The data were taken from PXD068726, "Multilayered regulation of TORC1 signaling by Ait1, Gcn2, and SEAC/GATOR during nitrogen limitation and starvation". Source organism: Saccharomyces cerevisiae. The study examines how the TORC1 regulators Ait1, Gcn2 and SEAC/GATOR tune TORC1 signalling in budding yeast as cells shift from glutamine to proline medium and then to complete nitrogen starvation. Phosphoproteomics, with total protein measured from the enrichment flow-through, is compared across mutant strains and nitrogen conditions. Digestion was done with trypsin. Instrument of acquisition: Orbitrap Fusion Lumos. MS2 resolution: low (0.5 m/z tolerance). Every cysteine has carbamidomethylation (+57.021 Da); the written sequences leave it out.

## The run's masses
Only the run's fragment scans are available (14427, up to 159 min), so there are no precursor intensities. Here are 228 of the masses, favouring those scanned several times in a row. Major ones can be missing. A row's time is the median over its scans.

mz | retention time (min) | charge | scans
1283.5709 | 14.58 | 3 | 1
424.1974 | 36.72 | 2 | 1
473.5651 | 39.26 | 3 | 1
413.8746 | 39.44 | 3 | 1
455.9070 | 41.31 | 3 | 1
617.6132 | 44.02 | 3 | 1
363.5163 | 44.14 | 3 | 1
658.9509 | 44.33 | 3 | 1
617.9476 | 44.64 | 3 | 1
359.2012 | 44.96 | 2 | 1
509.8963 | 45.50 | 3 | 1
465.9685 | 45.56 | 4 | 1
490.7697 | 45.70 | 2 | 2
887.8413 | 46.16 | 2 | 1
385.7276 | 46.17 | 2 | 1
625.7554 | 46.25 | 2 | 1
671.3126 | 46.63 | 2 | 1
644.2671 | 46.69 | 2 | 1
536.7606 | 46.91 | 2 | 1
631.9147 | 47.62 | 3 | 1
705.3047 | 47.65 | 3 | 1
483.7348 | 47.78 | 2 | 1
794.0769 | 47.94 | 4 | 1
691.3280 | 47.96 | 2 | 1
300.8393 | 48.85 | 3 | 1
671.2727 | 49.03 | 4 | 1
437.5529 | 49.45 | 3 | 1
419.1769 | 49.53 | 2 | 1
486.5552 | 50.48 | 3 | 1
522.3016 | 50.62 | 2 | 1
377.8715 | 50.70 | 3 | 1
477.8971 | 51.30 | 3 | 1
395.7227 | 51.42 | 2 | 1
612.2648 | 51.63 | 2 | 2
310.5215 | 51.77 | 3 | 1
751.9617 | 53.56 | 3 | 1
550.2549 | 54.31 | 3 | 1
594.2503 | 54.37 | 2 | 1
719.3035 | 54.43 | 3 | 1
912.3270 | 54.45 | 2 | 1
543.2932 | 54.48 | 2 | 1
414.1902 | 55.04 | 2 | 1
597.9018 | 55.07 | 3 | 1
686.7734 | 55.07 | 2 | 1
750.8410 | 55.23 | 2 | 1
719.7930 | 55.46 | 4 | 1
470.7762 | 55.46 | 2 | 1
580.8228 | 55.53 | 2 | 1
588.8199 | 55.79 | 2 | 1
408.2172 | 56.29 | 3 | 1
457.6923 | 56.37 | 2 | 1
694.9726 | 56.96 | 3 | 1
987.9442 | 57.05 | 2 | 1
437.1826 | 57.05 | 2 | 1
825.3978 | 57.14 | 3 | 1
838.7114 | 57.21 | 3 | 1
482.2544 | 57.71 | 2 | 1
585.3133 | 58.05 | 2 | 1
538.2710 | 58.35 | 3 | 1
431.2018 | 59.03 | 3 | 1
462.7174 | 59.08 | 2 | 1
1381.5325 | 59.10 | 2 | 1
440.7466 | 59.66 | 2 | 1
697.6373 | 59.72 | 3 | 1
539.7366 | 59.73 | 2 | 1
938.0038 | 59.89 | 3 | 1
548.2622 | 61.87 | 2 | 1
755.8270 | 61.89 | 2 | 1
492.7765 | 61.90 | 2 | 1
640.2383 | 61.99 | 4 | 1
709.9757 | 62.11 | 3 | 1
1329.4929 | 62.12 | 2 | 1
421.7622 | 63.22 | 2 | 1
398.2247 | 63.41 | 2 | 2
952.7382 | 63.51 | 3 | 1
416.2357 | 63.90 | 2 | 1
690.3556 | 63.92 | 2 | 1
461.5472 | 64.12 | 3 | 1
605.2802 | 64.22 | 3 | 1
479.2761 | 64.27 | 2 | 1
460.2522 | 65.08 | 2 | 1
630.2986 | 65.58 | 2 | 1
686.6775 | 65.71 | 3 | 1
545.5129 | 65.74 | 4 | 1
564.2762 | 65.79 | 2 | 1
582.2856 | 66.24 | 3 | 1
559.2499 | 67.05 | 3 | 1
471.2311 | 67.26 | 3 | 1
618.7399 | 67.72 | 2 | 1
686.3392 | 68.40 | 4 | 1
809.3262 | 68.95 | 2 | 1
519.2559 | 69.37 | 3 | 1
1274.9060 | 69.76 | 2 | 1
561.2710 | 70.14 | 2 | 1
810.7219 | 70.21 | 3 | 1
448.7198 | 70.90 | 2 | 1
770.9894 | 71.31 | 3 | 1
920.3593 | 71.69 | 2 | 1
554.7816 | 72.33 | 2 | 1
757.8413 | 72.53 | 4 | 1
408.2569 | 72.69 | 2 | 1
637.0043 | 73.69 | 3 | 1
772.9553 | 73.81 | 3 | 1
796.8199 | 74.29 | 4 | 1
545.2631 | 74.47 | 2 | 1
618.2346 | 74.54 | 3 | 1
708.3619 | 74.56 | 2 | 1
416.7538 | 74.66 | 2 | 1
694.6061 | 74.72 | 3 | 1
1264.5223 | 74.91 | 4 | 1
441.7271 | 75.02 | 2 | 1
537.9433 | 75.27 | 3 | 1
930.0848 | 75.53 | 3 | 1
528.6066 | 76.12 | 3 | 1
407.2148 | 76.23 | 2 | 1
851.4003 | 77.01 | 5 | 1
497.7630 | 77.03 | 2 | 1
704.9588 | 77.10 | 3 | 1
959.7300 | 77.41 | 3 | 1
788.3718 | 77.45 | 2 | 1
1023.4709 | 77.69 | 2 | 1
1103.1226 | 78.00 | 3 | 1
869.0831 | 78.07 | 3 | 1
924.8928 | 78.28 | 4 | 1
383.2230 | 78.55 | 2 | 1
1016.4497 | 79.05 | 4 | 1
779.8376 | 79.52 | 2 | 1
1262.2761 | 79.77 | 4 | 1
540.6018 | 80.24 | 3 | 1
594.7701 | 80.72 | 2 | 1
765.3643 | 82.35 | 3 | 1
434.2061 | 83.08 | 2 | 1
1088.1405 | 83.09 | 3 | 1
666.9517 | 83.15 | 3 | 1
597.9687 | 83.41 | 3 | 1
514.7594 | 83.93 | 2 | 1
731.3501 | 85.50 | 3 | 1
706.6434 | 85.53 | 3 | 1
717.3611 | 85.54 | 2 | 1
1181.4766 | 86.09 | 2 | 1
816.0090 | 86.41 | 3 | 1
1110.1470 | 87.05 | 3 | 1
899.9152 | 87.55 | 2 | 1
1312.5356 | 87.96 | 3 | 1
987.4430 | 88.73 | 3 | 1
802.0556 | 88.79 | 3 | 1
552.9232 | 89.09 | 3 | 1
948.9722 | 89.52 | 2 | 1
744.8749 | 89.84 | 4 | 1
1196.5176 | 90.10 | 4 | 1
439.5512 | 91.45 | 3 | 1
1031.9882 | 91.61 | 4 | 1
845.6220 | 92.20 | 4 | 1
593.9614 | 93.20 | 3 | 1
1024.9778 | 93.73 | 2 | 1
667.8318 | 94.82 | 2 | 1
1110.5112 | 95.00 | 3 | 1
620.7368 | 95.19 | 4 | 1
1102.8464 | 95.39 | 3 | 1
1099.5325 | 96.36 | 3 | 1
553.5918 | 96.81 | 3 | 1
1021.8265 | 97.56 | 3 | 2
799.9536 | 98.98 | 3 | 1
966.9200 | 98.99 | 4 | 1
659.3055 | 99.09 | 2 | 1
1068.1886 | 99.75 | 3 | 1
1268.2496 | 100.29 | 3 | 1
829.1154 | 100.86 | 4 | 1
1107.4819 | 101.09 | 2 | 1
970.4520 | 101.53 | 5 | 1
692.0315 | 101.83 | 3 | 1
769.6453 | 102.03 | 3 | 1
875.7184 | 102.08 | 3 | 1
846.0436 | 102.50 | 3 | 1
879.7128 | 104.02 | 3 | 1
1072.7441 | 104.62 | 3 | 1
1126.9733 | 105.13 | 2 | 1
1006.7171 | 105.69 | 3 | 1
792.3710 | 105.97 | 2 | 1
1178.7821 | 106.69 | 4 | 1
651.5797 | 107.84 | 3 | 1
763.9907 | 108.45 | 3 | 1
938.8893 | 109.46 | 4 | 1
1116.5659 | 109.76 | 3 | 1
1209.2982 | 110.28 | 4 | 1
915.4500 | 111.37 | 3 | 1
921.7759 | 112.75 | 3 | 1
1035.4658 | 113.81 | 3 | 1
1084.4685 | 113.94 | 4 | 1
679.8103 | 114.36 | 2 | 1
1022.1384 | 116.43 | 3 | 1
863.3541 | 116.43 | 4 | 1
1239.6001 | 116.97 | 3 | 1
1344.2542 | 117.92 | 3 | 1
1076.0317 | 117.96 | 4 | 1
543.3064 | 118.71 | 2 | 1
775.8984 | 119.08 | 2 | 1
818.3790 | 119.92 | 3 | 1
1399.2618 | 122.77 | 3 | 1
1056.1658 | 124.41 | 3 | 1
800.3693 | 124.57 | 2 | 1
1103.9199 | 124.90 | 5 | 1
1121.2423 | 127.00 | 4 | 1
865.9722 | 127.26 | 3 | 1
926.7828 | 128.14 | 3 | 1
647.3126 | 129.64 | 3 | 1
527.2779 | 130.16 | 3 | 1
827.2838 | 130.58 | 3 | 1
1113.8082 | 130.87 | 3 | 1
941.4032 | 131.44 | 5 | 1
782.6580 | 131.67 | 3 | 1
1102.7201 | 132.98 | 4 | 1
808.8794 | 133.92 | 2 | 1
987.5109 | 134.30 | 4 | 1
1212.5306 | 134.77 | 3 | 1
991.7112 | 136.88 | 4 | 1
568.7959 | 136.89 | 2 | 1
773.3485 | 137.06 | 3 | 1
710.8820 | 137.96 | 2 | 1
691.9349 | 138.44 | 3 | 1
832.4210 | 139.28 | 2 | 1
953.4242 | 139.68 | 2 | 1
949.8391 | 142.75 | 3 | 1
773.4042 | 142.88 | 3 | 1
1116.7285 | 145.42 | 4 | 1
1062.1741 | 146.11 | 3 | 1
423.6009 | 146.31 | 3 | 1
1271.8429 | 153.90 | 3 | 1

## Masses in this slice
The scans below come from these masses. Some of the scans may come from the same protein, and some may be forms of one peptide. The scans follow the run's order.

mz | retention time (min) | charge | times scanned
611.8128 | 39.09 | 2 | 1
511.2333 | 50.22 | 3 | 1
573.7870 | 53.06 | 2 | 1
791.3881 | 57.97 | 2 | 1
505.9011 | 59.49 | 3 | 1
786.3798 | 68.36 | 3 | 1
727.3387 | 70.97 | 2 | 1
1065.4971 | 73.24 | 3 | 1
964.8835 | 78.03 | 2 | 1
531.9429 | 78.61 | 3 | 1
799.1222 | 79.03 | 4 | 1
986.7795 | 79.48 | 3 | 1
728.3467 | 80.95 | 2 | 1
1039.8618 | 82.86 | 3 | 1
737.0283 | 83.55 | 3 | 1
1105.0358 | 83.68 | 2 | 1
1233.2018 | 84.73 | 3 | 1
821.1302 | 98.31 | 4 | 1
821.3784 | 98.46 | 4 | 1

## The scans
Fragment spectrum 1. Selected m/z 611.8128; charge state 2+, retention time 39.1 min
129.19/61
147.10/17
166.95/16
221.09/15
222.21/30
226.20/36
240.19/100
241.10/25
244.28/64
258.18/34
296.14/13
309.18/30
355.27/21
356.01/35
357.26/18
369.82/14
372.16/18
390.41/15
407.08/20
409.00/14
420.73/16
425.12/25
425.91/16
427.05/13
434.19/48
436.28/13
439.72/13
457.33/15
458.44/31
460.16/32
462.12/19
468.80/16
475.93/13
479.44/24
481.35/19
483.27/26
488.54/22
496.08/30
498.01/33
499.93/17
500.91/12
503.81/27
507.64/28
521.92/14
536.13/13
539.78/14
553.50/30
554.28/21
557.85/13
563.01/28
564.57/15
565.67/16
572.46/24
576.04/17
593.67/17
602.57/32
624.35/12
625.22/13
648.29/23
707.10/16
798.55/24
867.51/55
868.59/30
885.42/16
Candidate: EKS[Phospho]PEISKPK (confidence 98%)
Peak labels: 240.19 -> b2-H2O, 244.28 -> y2, 129.19 -> y1-H2O, 867.51 -> y8-H3PO4, 226.20 -> y2-H2O, 258.18 -> b2, 602.57 -> prec-H2O^2, 868.59 -> y8-H3PO4+i, 563.01 -> prec-H3PO4^2, 483.27 -> y8^2, 425.12 -> b3, 572.46 -> y5, 798.55 -> y7, 355.27 -> y3-NH3, 147.10 -> y1

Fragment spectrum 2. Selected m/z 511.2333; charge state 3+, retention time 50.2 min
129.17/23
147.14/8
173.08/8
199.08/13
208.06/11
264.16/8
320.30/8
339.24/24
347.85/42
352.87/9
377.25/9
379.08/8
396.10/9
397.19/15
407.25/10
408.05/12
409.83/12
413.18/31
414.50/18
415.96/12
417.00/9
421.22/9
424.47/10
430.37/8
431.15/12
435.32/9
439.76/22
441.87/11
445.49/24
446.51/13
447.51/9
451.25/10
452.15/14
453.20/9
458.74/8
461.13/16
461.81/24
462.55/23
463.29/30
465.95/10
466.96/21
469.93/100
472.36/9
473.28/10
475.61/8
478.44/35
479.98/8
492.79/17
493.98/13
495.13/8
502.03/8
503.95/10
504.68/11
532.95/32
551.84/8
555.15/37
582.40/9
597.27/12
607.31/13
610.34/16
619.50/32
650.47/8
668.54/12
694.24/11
Candidate: KT[Phospho]QESSPSAEM[Oxidation]IK (confidence 35%); KTQESS[Phospho]PSAEM[Oxidation]IK (confidence 35%); KTQES[Phospho]SPSAEM[Oxidation]IK (confidence 15%)
Localization is not certain.
Peak labels (top candidate): 347.85 -> y6^2, 478.44 -> prec-H3PO4^3, 463.29 -> b8^2, 439.76 -> y8^2, 414.50 -> b8-H3PO4^2, 607.31 -> y5, 694.24 -> y6, 407.25 -> y3, 147.14 -> y1

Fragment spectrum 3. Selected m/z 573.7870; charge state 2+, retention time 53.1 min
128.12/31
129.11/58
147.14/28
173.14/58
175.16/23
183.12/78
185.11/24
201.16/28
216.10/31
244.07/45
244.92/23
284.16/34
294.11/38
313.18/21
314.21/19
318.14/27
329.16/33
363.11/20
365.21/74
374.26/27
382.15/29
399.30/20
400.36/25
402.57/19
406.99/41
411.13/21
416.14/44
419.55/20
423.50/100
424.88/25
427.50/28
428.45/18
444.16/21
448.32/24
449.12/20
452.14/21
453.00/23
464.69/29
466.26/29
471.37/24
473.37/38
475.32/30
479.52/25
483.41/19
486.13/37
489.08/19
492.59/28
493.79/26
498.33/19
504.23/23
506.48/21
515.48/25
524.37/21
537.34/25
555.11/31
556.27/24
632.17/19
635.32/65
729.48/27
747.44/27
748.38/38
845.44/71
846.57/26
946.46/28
Candidate: VTTPLHSS[Phospho]PK (confidence 95%)
Peak labels: 423.50 -> y7^2, 183.12 -> b2-H2O, 845.44 -> y7, 635.32 -> y5, 173.14 -> a2, 129.11 -> y1-H2O, 244.07 -> y2, 748.38 -> y6, 284.16 -> b3-H2O, 475.32 -> y9-H3PO4^2, 147.14 -> y1, 946.46 -> y8, 201.16 -> b2, 318.14 -> y5^2, 747.44 -> y7-H3PO4, 846.57 -> y7+i, 537.34 -> y5-H3PO4, 424.88 -> y8-H3PO4^2, 411.13 -> y3, 524.37 -> y9^2, 313.18 -> y3-H3PO4, 399.30 -> b4, 498.33 -> y4

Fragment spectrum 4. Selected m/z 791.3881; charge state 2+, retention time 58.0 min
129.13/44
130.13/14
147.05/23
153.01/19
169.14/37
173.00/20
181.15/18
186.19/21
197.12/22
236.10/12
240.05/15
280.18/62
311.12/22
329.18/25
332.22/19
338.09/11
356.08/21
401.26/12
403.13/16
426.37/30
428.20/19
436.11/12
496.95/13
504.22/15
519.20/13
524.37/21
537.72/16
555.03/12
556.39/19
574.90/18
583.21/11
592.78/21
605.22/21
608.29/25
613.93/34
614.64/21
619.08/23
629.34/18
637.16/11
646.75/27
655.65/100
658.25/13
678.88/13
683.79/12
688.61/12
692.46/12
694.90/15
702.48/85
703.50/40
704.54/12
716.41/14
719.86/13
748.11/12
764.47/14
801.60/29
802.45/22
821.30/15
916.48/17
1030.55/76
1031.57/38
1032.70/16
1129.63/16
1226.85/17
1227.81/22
Candidate: SST[Phospho]PVNDVPTTAGKK (confidence 75%); S[Phospho]STPVNDVPTTAGKK (confidence 15%); SS[Phospho]TPVNDVPTTAGKK (confidence 10%)
Localization is not certain.
Peak labels (top candidate): 655.65 -> y13-H3PO4^2, 702.48 -> y7, 1030.55 -> y10, 129.13 -> y1-H2O, 703.50 -> y7+i, 1031.57 -> y10+i, 613.93 -> y12^2, 801.60 -> y8, 147.05 -> y1 or a2, 356.08 -> b3, 605.22 -> y6, 332.22 -> y3, 1226.85 -> y12, 916.48 -> y9, 403.13 -> y4, 1129.63 -> y11, 504.22 -> y5, 748.11 -> y14^2, 401.26 -> y8^2, 338.09 -> b3-H2O

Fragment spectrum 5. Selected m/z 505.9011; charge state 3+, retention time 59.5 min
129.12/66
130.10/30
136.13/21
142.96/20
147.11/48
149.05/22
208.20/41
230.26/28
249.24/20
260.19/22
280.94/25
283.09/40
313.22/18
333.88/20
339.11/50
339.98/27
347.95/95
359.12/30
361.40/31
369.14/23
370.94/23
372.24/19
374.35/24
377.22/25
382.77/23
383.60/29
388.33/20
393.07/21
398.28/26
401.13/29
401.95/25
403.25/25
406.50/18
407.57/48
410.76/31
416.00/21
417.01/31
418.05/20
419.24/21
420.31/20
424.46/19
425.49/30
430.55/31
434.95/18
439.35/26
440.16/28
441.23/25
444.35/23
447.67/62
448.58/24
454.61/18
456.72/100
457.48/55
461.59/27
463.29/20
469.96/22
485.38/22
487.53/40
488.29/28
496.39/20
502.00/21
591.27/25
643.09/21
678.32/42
Candidate: KTQESS[Phospho]PSAEMIK (confidence 60%); KTQES[Phospho]SPSAEMIK (confidence 35%)
Localization is not certain.
Peak labels (top candidate): 129.12 -> y1-H2O, 147.11 -> y1, 678.32 -> y6, 230.26 -> b2, 591.27 -> y5, 370.94 -> b7-H3PO4^2 or b6^2, 260.19 -> y2, 388.33 -> y7^2

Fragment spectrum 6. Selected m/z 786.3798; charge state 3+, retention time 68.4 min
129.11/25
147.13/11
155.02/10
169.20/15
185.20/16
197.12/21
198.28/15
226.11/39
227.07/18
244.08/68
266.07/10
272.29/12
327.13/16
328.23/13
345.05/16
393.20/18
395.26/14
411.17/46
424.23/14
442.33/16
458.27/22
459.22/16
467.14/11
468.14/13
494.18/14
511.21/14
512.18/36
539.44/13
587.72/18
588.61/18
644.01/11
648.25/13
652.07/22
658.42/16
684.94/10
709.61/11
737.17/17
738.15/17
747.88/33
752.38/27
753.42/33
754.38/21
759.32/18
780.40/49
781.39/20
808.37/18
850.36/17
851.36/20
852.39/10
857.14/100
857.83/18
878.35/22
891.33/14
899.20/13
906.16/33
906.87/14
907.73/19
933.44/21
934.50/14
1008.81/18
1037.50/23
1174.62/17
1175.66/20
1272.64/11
Candidate: QDTTTPVVDKHEQPQIES[Phospho]PK (confidence 99%)
Peak labels: 857.14 -> y15-H3PO4^2 or y14^2, 244.08 -> b2 or y2, 411.17 -> y3, 226.11 -> y2-H2O or b2-H2O, 906.16 -> y15^2, 753.42 -> prec-H3PO4^3, 129.11 -> y1-H2O, 1037.50 -> y9-H3PO4, 652.07 -> y11-H3PO4^2, 878.35 -> y7, 781.39 -> y6, 1008.81 -> y18-H3PO4^2 or b18-H3PO4^2, 808.37 -> y13^2 or y14-H3PO4^2, 1174.62 -> y10-H3PO4, 327.13 -> b3-H2O or y5^2, 345.05 -> b3, 147.13 -> y1, 1272.64 -> y10

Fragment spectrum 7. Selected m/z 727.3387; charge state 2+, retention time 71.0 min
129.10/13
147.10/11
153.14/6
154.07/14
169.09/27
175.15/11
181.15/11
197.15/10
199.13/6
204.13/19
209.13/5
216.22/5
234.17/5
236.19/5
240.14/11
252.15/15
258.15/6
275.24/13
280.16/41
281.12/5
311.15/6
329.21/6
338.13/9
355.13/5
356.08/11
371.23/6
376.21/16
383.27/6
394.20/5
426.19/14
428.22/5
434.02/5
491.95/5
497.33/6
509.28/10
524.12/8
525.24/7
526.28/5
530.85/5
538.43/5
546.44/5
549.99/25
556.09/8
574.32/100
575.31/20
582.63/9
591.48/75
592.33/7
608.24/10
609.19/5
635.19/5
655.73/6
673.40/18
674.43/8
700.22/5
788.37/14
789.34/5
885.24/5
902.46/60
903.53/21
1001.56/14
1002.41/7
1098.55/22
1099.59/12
Candidate: SST[Phospho]PVNDVPTTAGK (confidence 85%); S[Phospho]STPVNDVPTTAGK (confidence 5%)
Localization is not certain.
Peak labels (top candidate): 574.32 -> y6, 591.48 -> y12-H3PO4^2, 902.46 -> y9, 549.99 -> y11^2, 1098.55 -> y11, 903.53 -> y9+i, 575.31 -> y6+i, 204.13 -> y2, 673.40 -> y7, 376.21 -> y4, 788.37 -> y8, 1001.56 -> y10, 275.24 -> y3, 129.10 -> y1-H2O, 1099.59 -> y11+i, 356.08 -> b3, 175.15 -> b2, 147.10 -> y1 or a2, 338.13 -> b3-H2O, 524.12 -> a5, 674.43 -> y7+i, 1002.41 -> y10+i, 789.34 -> y8+i, 355.13 -> b4-H3PO4

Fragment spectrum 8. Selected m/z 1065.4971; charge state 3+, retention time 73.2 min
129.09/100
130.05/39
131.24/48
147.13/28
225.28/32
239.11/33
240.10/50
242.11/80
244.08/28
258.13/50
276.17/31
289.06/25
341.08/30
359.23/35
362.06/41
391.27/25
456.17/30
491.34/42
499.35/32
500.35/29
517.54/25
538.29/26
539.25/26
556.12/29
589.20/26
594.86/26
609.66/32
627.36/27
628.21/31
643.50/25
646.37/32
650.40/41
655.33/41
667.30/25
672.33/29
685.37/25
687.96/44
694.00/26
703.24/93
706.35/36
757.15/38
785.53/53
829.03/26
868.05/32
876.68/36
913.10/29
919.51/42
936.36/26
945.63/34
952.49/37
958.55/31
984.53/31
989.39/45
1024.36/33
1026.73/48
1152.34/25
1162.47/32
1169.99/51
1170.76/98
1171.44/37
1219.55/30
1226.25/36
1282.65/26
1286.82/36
Candidate: IQKEEEPENNTVIEGVKEES[Phospho]QPDENTK isolated at M+1 (confidence 90%)
Peak labels: 129.09 -> y1-H2O, 1170.76 -> y20^2, 703.24 -> y6, 242.11 -> b2, 491.34 -> y4, 362.06 -> y3, 757.15 -> b6, 706.35 -> b12^2, 499.35 -> b4, 628.21 -> b5, 147.13 -> y1, 589.20 -> y5-NH3 or y15-H2O^3, 594.86 -> y15^3, 685.37 -> y6-H2O

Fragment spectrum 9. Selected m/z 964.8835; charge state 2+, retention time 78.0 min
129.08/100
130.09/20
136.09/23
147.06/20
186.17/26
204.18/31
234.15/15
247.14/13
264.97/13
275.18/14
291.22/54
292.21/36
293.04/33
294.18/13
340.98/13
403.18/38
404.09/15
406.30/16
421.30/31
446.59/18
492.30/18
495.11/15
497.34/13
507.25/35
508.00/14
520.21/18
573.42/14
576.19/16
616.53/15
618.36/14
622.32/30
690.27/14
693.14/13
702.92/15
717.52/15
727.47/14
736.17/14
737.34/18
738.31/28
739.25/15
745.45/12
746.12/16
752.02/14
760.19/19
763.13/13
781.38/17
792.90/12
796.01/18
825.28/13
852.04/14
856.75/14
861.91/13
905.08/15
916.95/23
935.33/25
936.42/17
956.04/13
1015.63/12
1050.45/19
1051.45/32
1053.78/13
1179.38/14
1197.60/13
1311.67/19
Candidate: KYEVNFDT[Phospho]DDDTDSGK (confidence 99%)
Peak labels: 129.08 -> y1-H2O, 291.22 -> y3, 403.18 -> b3-H2O, 507.25 -> y5, 204.18 -> y2, 421.30 -> b3, 622.32 -> y6, 186.17 -> y2-H2O, 935.33 -> y9-H3PO4, 136.09 -> Y immonium, 147.06 -> y1, 1050.45 -> y10-H3PO4, 737.34 -> y7, 492.30 -> a4, 520.21 -> b4, 936.42 -> y9-H3PO4+i, 781.38 -> b6, 406.30 -> y4, 275.18 -> b2-NH3, 852.04 -> y15-H3PO4^2, 956.04 -> prec-H2O^2

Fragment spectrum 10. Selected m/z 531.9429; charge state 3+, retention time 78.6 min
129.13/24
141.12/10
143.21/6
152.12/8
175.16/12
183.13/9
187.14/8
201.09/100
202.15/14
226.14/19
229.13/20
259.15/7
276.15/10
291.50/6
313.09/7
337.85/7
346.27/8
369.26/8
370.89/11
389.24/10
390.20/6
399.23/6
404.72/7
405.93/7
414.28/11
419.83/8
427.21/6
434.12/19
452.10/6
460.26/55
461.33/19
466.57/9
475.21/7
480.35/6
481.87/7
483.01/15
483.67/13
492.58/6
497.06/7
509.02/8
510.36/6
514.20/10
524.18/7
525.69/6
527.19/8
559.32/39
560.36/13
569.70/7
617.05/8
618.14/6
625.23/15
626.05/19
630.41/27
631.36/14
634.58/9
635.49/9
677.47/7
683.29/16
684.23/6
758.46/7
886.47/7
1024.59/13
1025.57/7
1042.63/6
Candidate: DLPKSS[Phospho]QQAVAITR (confidence 75%); DLPKS[Phospho]SQQAVAITR (confidence 25%)
Localization is not certain.
Peak labels (top candidate): 201.09 -> a2, 460.26 -> y4, 559.32 -> y5, 630.41 -> y6, 229.13 -> b2, 461.33 -> y4+i, 626.05 -> y11-H2O^2, 683.29 -> y12^2, 483.01 -> b8^2, 631.36 -> y6+i, 560.36 -> y5+i, 175.16 -> y1, 370.89 -> y7-H2O^2, 276.15 -> y2, 389.24 -> y3, 634.58 -> y12-H3PO4^2 or y11^2, 527.19 -> y9^2, 259.15 -> y2-NH3, 524.18 -> b5-NH3, 886.47 -> y8, 758.46 -> y7, 1042.63 -> y10-H3PO4

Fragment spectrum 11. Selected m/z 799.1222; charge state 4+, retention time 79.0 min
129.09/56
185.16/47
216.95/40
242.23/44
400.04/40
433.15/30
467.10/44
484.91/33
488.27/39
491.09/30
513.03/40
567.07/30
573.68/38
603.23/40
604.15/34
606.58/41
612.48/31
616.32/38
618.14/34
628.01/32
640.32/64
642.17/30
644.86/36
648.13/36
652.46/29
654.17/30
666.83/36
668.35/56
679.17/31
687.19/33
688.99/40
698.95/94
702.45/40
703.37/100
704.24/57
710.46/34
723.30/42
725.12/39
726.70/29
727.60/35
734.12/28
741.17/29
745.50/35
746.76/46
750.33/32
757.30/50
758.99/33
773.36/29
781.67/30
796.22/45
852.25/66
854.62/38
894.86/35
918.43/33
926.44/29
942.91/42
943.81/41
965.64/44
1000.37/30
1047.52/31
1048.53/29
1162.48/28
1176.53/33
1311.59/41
Candidate: IQKEEEPENNT[Phospho]VIEGVKEESQPDENTK (confidence 99%)
Peak labels: 703.37 -> y6, 852.25 -> y15^2, 704.24 -> y6+i, 129.09 -> y1-H2O, 757.30 -> b6, 242.23 -> b2, 606.58 -> b10^2 or y5, 854.62 -> b7, 648.13 -> b11-H3PO4^2, 918.43 -> y8, 1176.53 -> y10, 1047.52 -> y9, 491.09 -> y4, 1000.37 -> y18-H3PO4^2 or b17-H2O^2, 726.70 -> b19-H3PO4^3

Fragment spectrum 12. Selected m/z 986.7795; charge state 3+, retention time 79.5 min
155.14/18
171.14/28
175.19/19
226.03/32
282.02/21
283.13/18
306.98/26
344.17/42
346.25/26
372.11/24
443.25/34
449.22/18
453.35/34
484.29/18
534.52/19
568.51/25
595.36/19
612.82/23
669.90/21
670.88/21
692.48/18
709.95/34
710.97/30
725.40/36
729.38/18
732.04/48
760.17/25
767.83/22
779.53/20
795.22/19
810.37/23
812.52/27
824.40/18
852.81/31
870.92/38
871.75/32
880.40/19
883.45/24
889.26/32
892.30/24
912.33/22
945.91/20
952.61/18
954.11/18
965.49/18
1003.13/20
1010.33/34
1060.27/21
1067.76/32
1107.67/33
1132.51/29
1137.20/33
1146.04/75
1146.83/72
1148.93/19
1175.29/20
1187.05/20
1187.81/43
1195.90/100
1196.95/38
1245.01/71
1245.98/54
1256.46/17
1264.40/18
Candidate: unassigned

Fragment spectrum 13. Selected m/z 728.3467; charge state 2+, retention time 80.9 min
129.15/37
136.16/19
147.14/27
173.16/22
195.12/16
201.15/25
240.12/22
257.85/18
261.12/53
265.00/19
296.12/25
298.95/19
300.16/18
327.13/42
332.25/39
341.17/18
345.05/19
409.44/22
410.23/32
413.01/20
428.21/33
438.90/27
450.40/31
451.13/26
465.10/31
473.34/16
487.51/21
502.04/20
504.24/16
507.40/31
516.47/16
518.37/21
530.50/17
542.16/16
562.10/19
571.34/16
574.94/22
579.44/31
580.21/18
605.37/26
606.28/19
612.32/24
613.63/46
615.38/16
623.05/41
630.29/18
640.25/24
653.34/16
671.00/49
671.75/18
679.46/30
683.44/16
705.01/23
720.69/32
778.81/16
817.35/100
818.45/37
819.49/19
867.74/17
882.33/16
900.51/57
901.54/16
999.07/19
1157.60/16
Candidate: ISGSLT[Phospho]PDSSVAGGK (confidence 98%)
Peak labels: 817.35 -> y9, 900.51 -> y10-H3PO4, 261.12 -> y3, 327.13 -> b4-H2O, 623.05 -> y14-H3PO4^2, 332.25 -> y4, 818.45 -> y9+i, 129.15 -> y1-H2O, 507.40 -> y11-H3PO4^2, 579.44 -> y13-H3PO4^2, 679.46 -> prec-H3PO4^2, 147.14 -> y1, 605.37 -> y7, 201.15 -> b2, 173.16 -> a2, 409.44 -> y9^2, 240.12 -> b3-H2O, 518.37 -> y6, 1157.60 -> y13-H3PO4, 901.54 -> y10-H3PO4+i

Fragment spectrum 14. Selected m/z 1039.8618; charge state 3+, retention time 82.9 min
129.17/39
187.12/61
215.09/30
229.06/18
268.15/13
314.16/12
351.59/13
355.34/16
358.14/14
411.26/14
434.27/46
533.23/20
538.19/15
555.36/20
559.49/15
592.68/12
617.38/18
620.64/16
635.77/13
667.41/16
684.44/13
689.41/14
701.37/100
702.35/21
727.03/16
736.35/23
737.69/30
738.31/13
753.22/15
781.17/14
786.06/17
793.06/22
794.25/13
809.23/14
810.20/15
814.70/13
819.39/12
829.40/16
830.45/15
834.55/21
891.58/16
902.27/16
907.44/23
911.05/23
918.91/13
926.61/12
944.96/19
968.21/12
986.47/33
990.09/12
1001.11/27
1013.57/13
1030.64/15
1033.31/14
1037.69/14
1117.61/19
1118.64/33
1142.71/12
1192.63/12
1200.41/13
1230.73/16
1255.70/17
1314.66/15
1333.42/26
Candidate: TIAS[Phospho]PQRPLSGQNVNNELSNSKPAVSAEK isolated at M+1 (confidence 85%); T[Phospho]IASPQRPLSGQNVNNELSNSKPAVSAEK isolated at M+1 (confidence 5%)
Localization is not certain.
Peak labels (top candidate): 701.37 -> y7, 187.12 -> a2, 434.27 -> y4, 129.17 -> y1-H2O, 737.69 -> y14^2, 215.09 -> b2, 736.35 -> b7-H3PO4, 702.35 -> y7+i, 533.23 -> y5, 1117.61 -> y11, 829.40 -> y8, 1230.73 -> y12, 1030.64 -> y10, 559.49 -> y11^2, 268.15 -> b3-H2O, 1013.57 -> y10-NH3

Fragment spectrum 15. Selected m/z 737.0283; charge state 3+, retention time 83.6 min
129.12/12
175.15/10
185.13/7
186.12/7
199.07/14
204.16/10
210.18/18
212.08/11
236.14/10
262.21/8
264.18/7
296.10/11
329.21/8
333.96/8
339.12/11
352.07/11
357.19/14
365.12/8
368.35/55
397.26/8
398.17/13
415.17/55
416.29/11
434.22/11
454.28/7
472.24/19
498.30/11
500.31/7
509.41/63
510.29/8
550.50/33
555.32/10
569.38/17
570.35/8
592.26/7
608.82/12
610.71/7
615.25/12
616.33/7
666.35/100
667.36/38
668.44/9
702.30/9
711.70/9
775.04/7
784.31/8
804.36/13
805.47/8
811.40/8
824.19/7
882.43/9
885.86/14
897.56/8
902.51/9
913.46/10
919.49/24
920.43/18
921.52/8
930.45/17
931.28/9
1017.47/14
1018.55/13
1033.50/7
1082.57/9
Candidate: TKEGS[Phospho]VEAINAVNNSSLPNGK (confidence 50%); T[Phospho]KEGSVEAINAVNNSSLPNGK (confidence 50%)
Localization is not certain.
Peak labels (top candidate): 415.17 -> y4, 550.50 -> y11^2, 930.45 -> y9, 357.19 -> b7-H3PO4^2, 398.17 -> b4-H2O or y4-NH3, 129.12 -> y1-H2O, 615.25 -> y6, 212.08 -> b2-H2O, 498.30 -> b9^2, 555.32 -> b10^2, 913.46 -> y9-NH3, 204.16 -> y2, 882.43 -> b8, 1082.57 -> b11-H3PO4 or y11-H2O, 931.28 -> y9+i, 702.30 -> y7, 811.40 -> b7, 397.26 -> y4-H2O or b7-H2O^2, 784.31 -> b8-H3PO4

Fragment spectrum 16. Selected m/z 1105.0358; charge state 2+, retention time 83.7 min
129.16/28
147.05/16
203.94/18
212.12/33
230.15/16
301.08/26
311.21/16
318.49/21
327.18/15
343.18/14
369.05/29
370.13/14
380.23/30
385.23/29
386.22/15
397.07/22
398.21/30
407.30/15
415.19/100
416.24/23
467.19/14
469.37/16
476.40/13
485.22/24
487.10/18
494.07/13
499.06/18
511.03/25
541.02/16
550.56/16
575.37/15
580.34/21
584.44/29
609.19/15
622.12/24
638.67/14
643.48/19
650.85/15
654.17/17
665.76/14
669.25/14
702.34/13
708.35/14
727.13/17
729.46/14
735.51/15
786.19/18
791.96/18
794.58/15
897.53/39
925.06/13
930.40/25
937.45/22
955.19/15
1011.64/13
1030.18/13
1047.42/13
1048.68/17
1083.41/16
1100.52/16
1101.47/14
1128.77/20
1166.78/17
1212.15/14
Candidate: TKEGS[Phospho]VEAINAVNNSSLPNGK (confidence 75%); T[Phospho]KEGSVEAINAVNNSSLPNGK (confidence 15%); TKEGSVEAINAVNNSS[Phospho]LPNGK (confidence 5%)
Localization is not certain.
Peak labels (top candidate): 415.19 -> y4, 212.12 -> b2-H2O, 398.21 -> b4-H2O, 584.44 -> b6-H3PO4, 129.16 -> y1-H2O, 301.08 -> y3-NH3, 930.40 -> y9, 485.22 -> b5-H3PO4, 203.94 -> y2, 654.17 -> a6, 1100.52 -> y11, 230.15 -> b2, 147.05 -> y1, 1101.47 -> y11+i, 702.34 -> y7

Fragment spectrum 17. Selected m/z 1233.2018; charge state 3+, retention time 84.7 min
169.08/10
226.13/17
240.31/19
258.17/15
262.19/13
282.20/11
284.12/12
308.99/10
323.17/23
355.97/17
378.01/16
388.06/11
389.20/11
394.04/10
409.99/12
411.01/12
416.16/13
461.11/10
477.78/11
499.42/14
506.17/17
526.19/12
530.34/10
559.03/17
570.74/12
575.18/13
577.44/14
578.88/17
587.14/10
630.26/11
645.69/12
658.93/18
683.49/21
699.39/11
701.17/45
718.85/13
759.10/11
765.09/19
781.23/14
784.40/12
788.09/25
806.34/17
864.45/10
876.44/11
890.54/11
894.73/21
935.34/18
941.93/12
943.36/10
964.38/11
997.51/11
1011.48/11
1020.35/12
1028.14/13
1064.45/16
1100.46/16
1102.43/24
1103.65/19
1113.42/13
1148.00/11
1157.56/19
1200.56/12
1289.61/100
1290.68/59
Candidate: ENSTEAS[Phospho]PSTDASAAPAATAPEGSQPQEEQTATTER (confidence 40%); ENS[Phospho]TEASPSTDASAAPAATAPEGSQPQEEQTATTER (confidence 30%); ENST[Phospho]EASPSTDASAAPAATAPEGSQPQEEQTATTER (confidence 10%)
Localization is not certain.
Peak labels (top candidate): 1289.61 -> y11, 1290.68 -> y11+i, 701.17 -> b7-H3PO4, 935.34 -> y8, 506.17 -> y4, 806.34 -> y7, 1100.46 -> y21^2, 1064.45 -> y9, 781.23 -> b7-H2O or y14^2, 1200.56 -> prec-H3PO4^3

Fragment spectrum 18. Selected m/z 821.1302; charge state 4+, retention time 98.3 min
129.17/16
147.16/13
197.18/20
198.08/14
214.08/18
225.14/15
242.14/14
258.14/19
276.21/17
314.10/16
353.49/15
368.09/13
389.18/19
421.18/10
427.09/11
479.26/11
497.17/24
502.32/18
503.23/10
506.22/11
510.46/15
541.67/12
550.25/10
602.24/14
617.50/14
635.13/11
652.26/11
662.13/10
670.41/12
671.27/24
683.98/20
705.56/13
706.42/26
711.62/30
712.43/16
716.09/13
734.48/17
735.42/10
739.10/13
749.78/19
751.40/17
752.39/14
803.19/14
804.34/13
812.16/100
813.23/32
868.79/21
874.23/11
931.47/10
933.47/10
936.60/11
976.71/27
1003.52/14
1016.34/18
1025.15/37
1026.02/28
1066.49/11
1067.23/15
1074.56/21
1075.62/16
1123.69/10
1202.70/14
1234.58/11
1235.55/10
Candidate: QLGNTS[Phospho]SVANT[Phospho]PSEIPDAHKAEQEDIIEK (confidence 45%); QLGNTSS[Phospho]VANT[Phospho]PSEIPDAHKAEQEDIIEK (confidence 35%); QLGNT[Phospho]SSVANT[Phospho]PSEIPDAHKAEQEDIIEK (confidence 15%)
Localization is not certain.
Peak labels (top candidate): 812.16 -> y14^2, 1025.15 -> y18^2, 711.62 -> y19-H3PO4^3, 976.71 -> y17^2, 497.17 -> b5-NH3, 868.79 -> y15^2, 1074.56 -> y9, 683.98 -> y18^3, 389.18 -> y3, 214.08 -> a2, 502.32 -> y4, 276.21 -> y2, 129.17 -> y1-H2O, 1075.62 -> y9+i, 225.14 -> b2-NH3, 617.50 -> y5, 1202.70 -> y10, 242.14 -> b2, 1003.52 -> y8, 147.16 -> y1, 670.41 -> b7-H3PO4 or y11^2, 936.60 -> b17^2, 1066.49 -> y19-H3PO4^2, 933.47 -> y16^2, 1123.69 -> y20-H3PO4^2

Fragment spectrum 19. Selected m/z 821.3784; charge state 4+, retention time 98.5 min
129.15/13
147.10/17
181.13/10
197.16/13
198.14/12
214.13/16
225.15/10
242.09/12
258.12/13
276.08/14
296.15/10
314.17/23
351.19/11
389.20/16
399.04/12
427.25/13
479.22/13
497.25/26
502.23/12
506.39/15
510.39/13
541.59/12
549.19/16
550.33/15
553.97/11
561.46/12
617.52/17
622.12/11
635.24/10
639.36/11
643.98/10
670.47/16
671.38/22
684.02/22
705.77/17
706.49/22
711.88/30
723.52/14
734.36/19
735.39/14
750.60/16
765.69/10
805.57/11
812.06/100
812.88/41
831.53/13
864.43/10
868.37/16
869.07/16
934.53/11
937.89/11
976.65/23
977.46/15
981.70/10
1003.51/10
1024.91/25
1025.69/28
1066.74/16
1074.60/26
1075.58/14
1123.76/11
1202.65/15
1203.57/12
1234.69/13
Candidate: QLGNT[Phospho]SSVANT[Phospho]PSEIPDAHKAEQEDIIEK isolated at M+1 (confidence 25%); QLGNT[Phospho]S[Phospho]SVANTPSEIPDAHKAEQEDIIEK isolated at M+1 (confidence 20%); QLGNTSS[Phospho]VANT[Phospho]PSEIPDAHKAEQEDIIEK isolated at M+1 (confidence 15%); QLGNT[Phospho]SS[Phospho]VANTPSEIPDAHKAEQEDIIEK isolated at M+1 (confidence 15%)
Localization is not certain.
Peak labels (top candidate): 812.06 -> y14^2, 1074.60 -> y9, 1024.91 -> y18^2, 976.65 -> y17^2, 684.02 -> y18^3, 617.52 -> y5 or b11^2, 147.10 -> y1, 214.13 -> a2, 389.20 -> y3, 868.37 -> y15^2, 670.47 -> y11^2 or b7-H3PO4, 1066.74 -> y19-H3PO4^2, 1202.65 -> y10, 1075.58 -> y9+i, 276.08 -> y2, 129.15 -> y1-H2O, 258.12 -> y2-H2O, 502.23 -> y4 or y8^2, 242.09 -> b2, 1203.57 -> y10+i, 1123.76 -> y20-H3PO4^2, 225.15 -> b2-NH3, 1003.51 -> y8

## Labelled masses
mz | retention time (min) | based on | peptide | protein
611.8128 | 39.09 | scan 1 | EKS[Phospho]PEISKPK | BRE5
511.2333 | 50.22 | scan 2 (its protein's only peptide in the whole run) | KT[Phospho]QESSPSAEM[Oxidation]IK (site uncertain) | ULS1 (rests on one peptide)
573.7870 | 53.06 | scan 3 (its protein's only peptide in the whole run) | VTTPLHSS[Phospho]PK | YML020W (rests on one peptide)
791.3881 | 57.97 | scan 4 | SST[Phospho]PVNDVPTTAGKK (site uncertain) | YLR419W
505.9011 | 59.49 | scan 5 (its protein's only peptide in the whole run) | KTQESS[Phospho]PSAEMIK (site uncertain) | ULS1 (rests on one peptide)
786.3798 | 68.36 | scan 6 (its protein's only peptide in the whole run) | QDTTTPVVDKHEQPQIES[Phospho]PK | CFD1 (rests on one peptide)
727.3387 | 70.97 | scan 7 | SST[Phospho]PVNDVPTTAGK (site uncertain) | YLR419W
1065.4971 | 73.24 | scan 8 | IQKEEEPENNTVIEGVKEES[Phospho]QPDENTK isolated at M+1 | SWI3
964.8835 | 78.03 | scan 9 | KYEVNFDT[Phospho]DDDTDSGK | BCP1
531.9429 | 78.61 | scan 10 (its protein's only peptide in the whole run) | DLPKSS[Phospho]QQAVAITR (site uncertain) | PRP19 (rests on one peptide)
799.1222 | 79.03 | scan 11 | IQKEEEPENNT[Phospho]VIEGVKEESQPDENTK | SWI3
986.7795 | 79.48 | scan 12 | not assigned | -
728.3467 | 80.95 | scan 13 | ISGSLT[Phospho]PDSSVAGGK | HER1
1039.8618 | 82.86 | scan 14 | TIAS[Phospho]PQRPLSGQNVNNELSNSKPAVSAEK isolated at M+1 (site uncertain) | HER1
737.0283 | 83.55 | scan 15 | TKEGS[Phospho]VEAINAVNNSSLPNGK (site uncertain) | BRE5
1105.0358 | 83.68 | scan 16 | TKEGS[Phospho]VEAINAVNNSSLPNGK (site uncertain) | BRE5
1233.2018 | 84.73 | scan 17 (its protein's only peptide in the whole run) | ENSTEAS[Phospho]PSTDASAAPAATAPEGSQPQEEQTATTER (only a guess) | RAD23, if the peptide is right (rests on one peptide)
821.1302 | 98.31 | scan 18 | QLGNTS[Phospho]SVANT[Phospho]PSEIPDAHKAEQEDIIEK (site uncertain) | SWI3
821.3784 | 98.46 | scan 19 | QLGNT[Phospho]SSVANT[Phospho]PSEIPDAHKAEQEDIIEK isolated at M+1 (only a guess) | SWI3, if the peptide is right

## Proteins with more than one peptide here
- Scans 1, 15 and 16: 2 peptides of UBP3-associated protein BRE5 (BRE5, P53741). These scans cover residues 185-194 and 278-298 of its 515 residues.
- Scans 4 and 7: 2 peptides of Putative ATP-dependent RNA helicase YLR419W (YLR419W, Q06698). These scans cover residues 11-25 of its 1435 residues.
- Scans 8, 11 and 18: 2 peptides of SWI/SNF complex subunit SWI3 (SWI3, P32591). These scans cover residues 166-192 and 225-253 of its 825 residues. Scan 19 may belong here too.
- Scans 13 and 14: 2 peptides of HMG2-induced ER-remodeling protein 1 (HER1, Q12276). These scans cover residues 58-86 and 1125-1139 of its 1246 residues.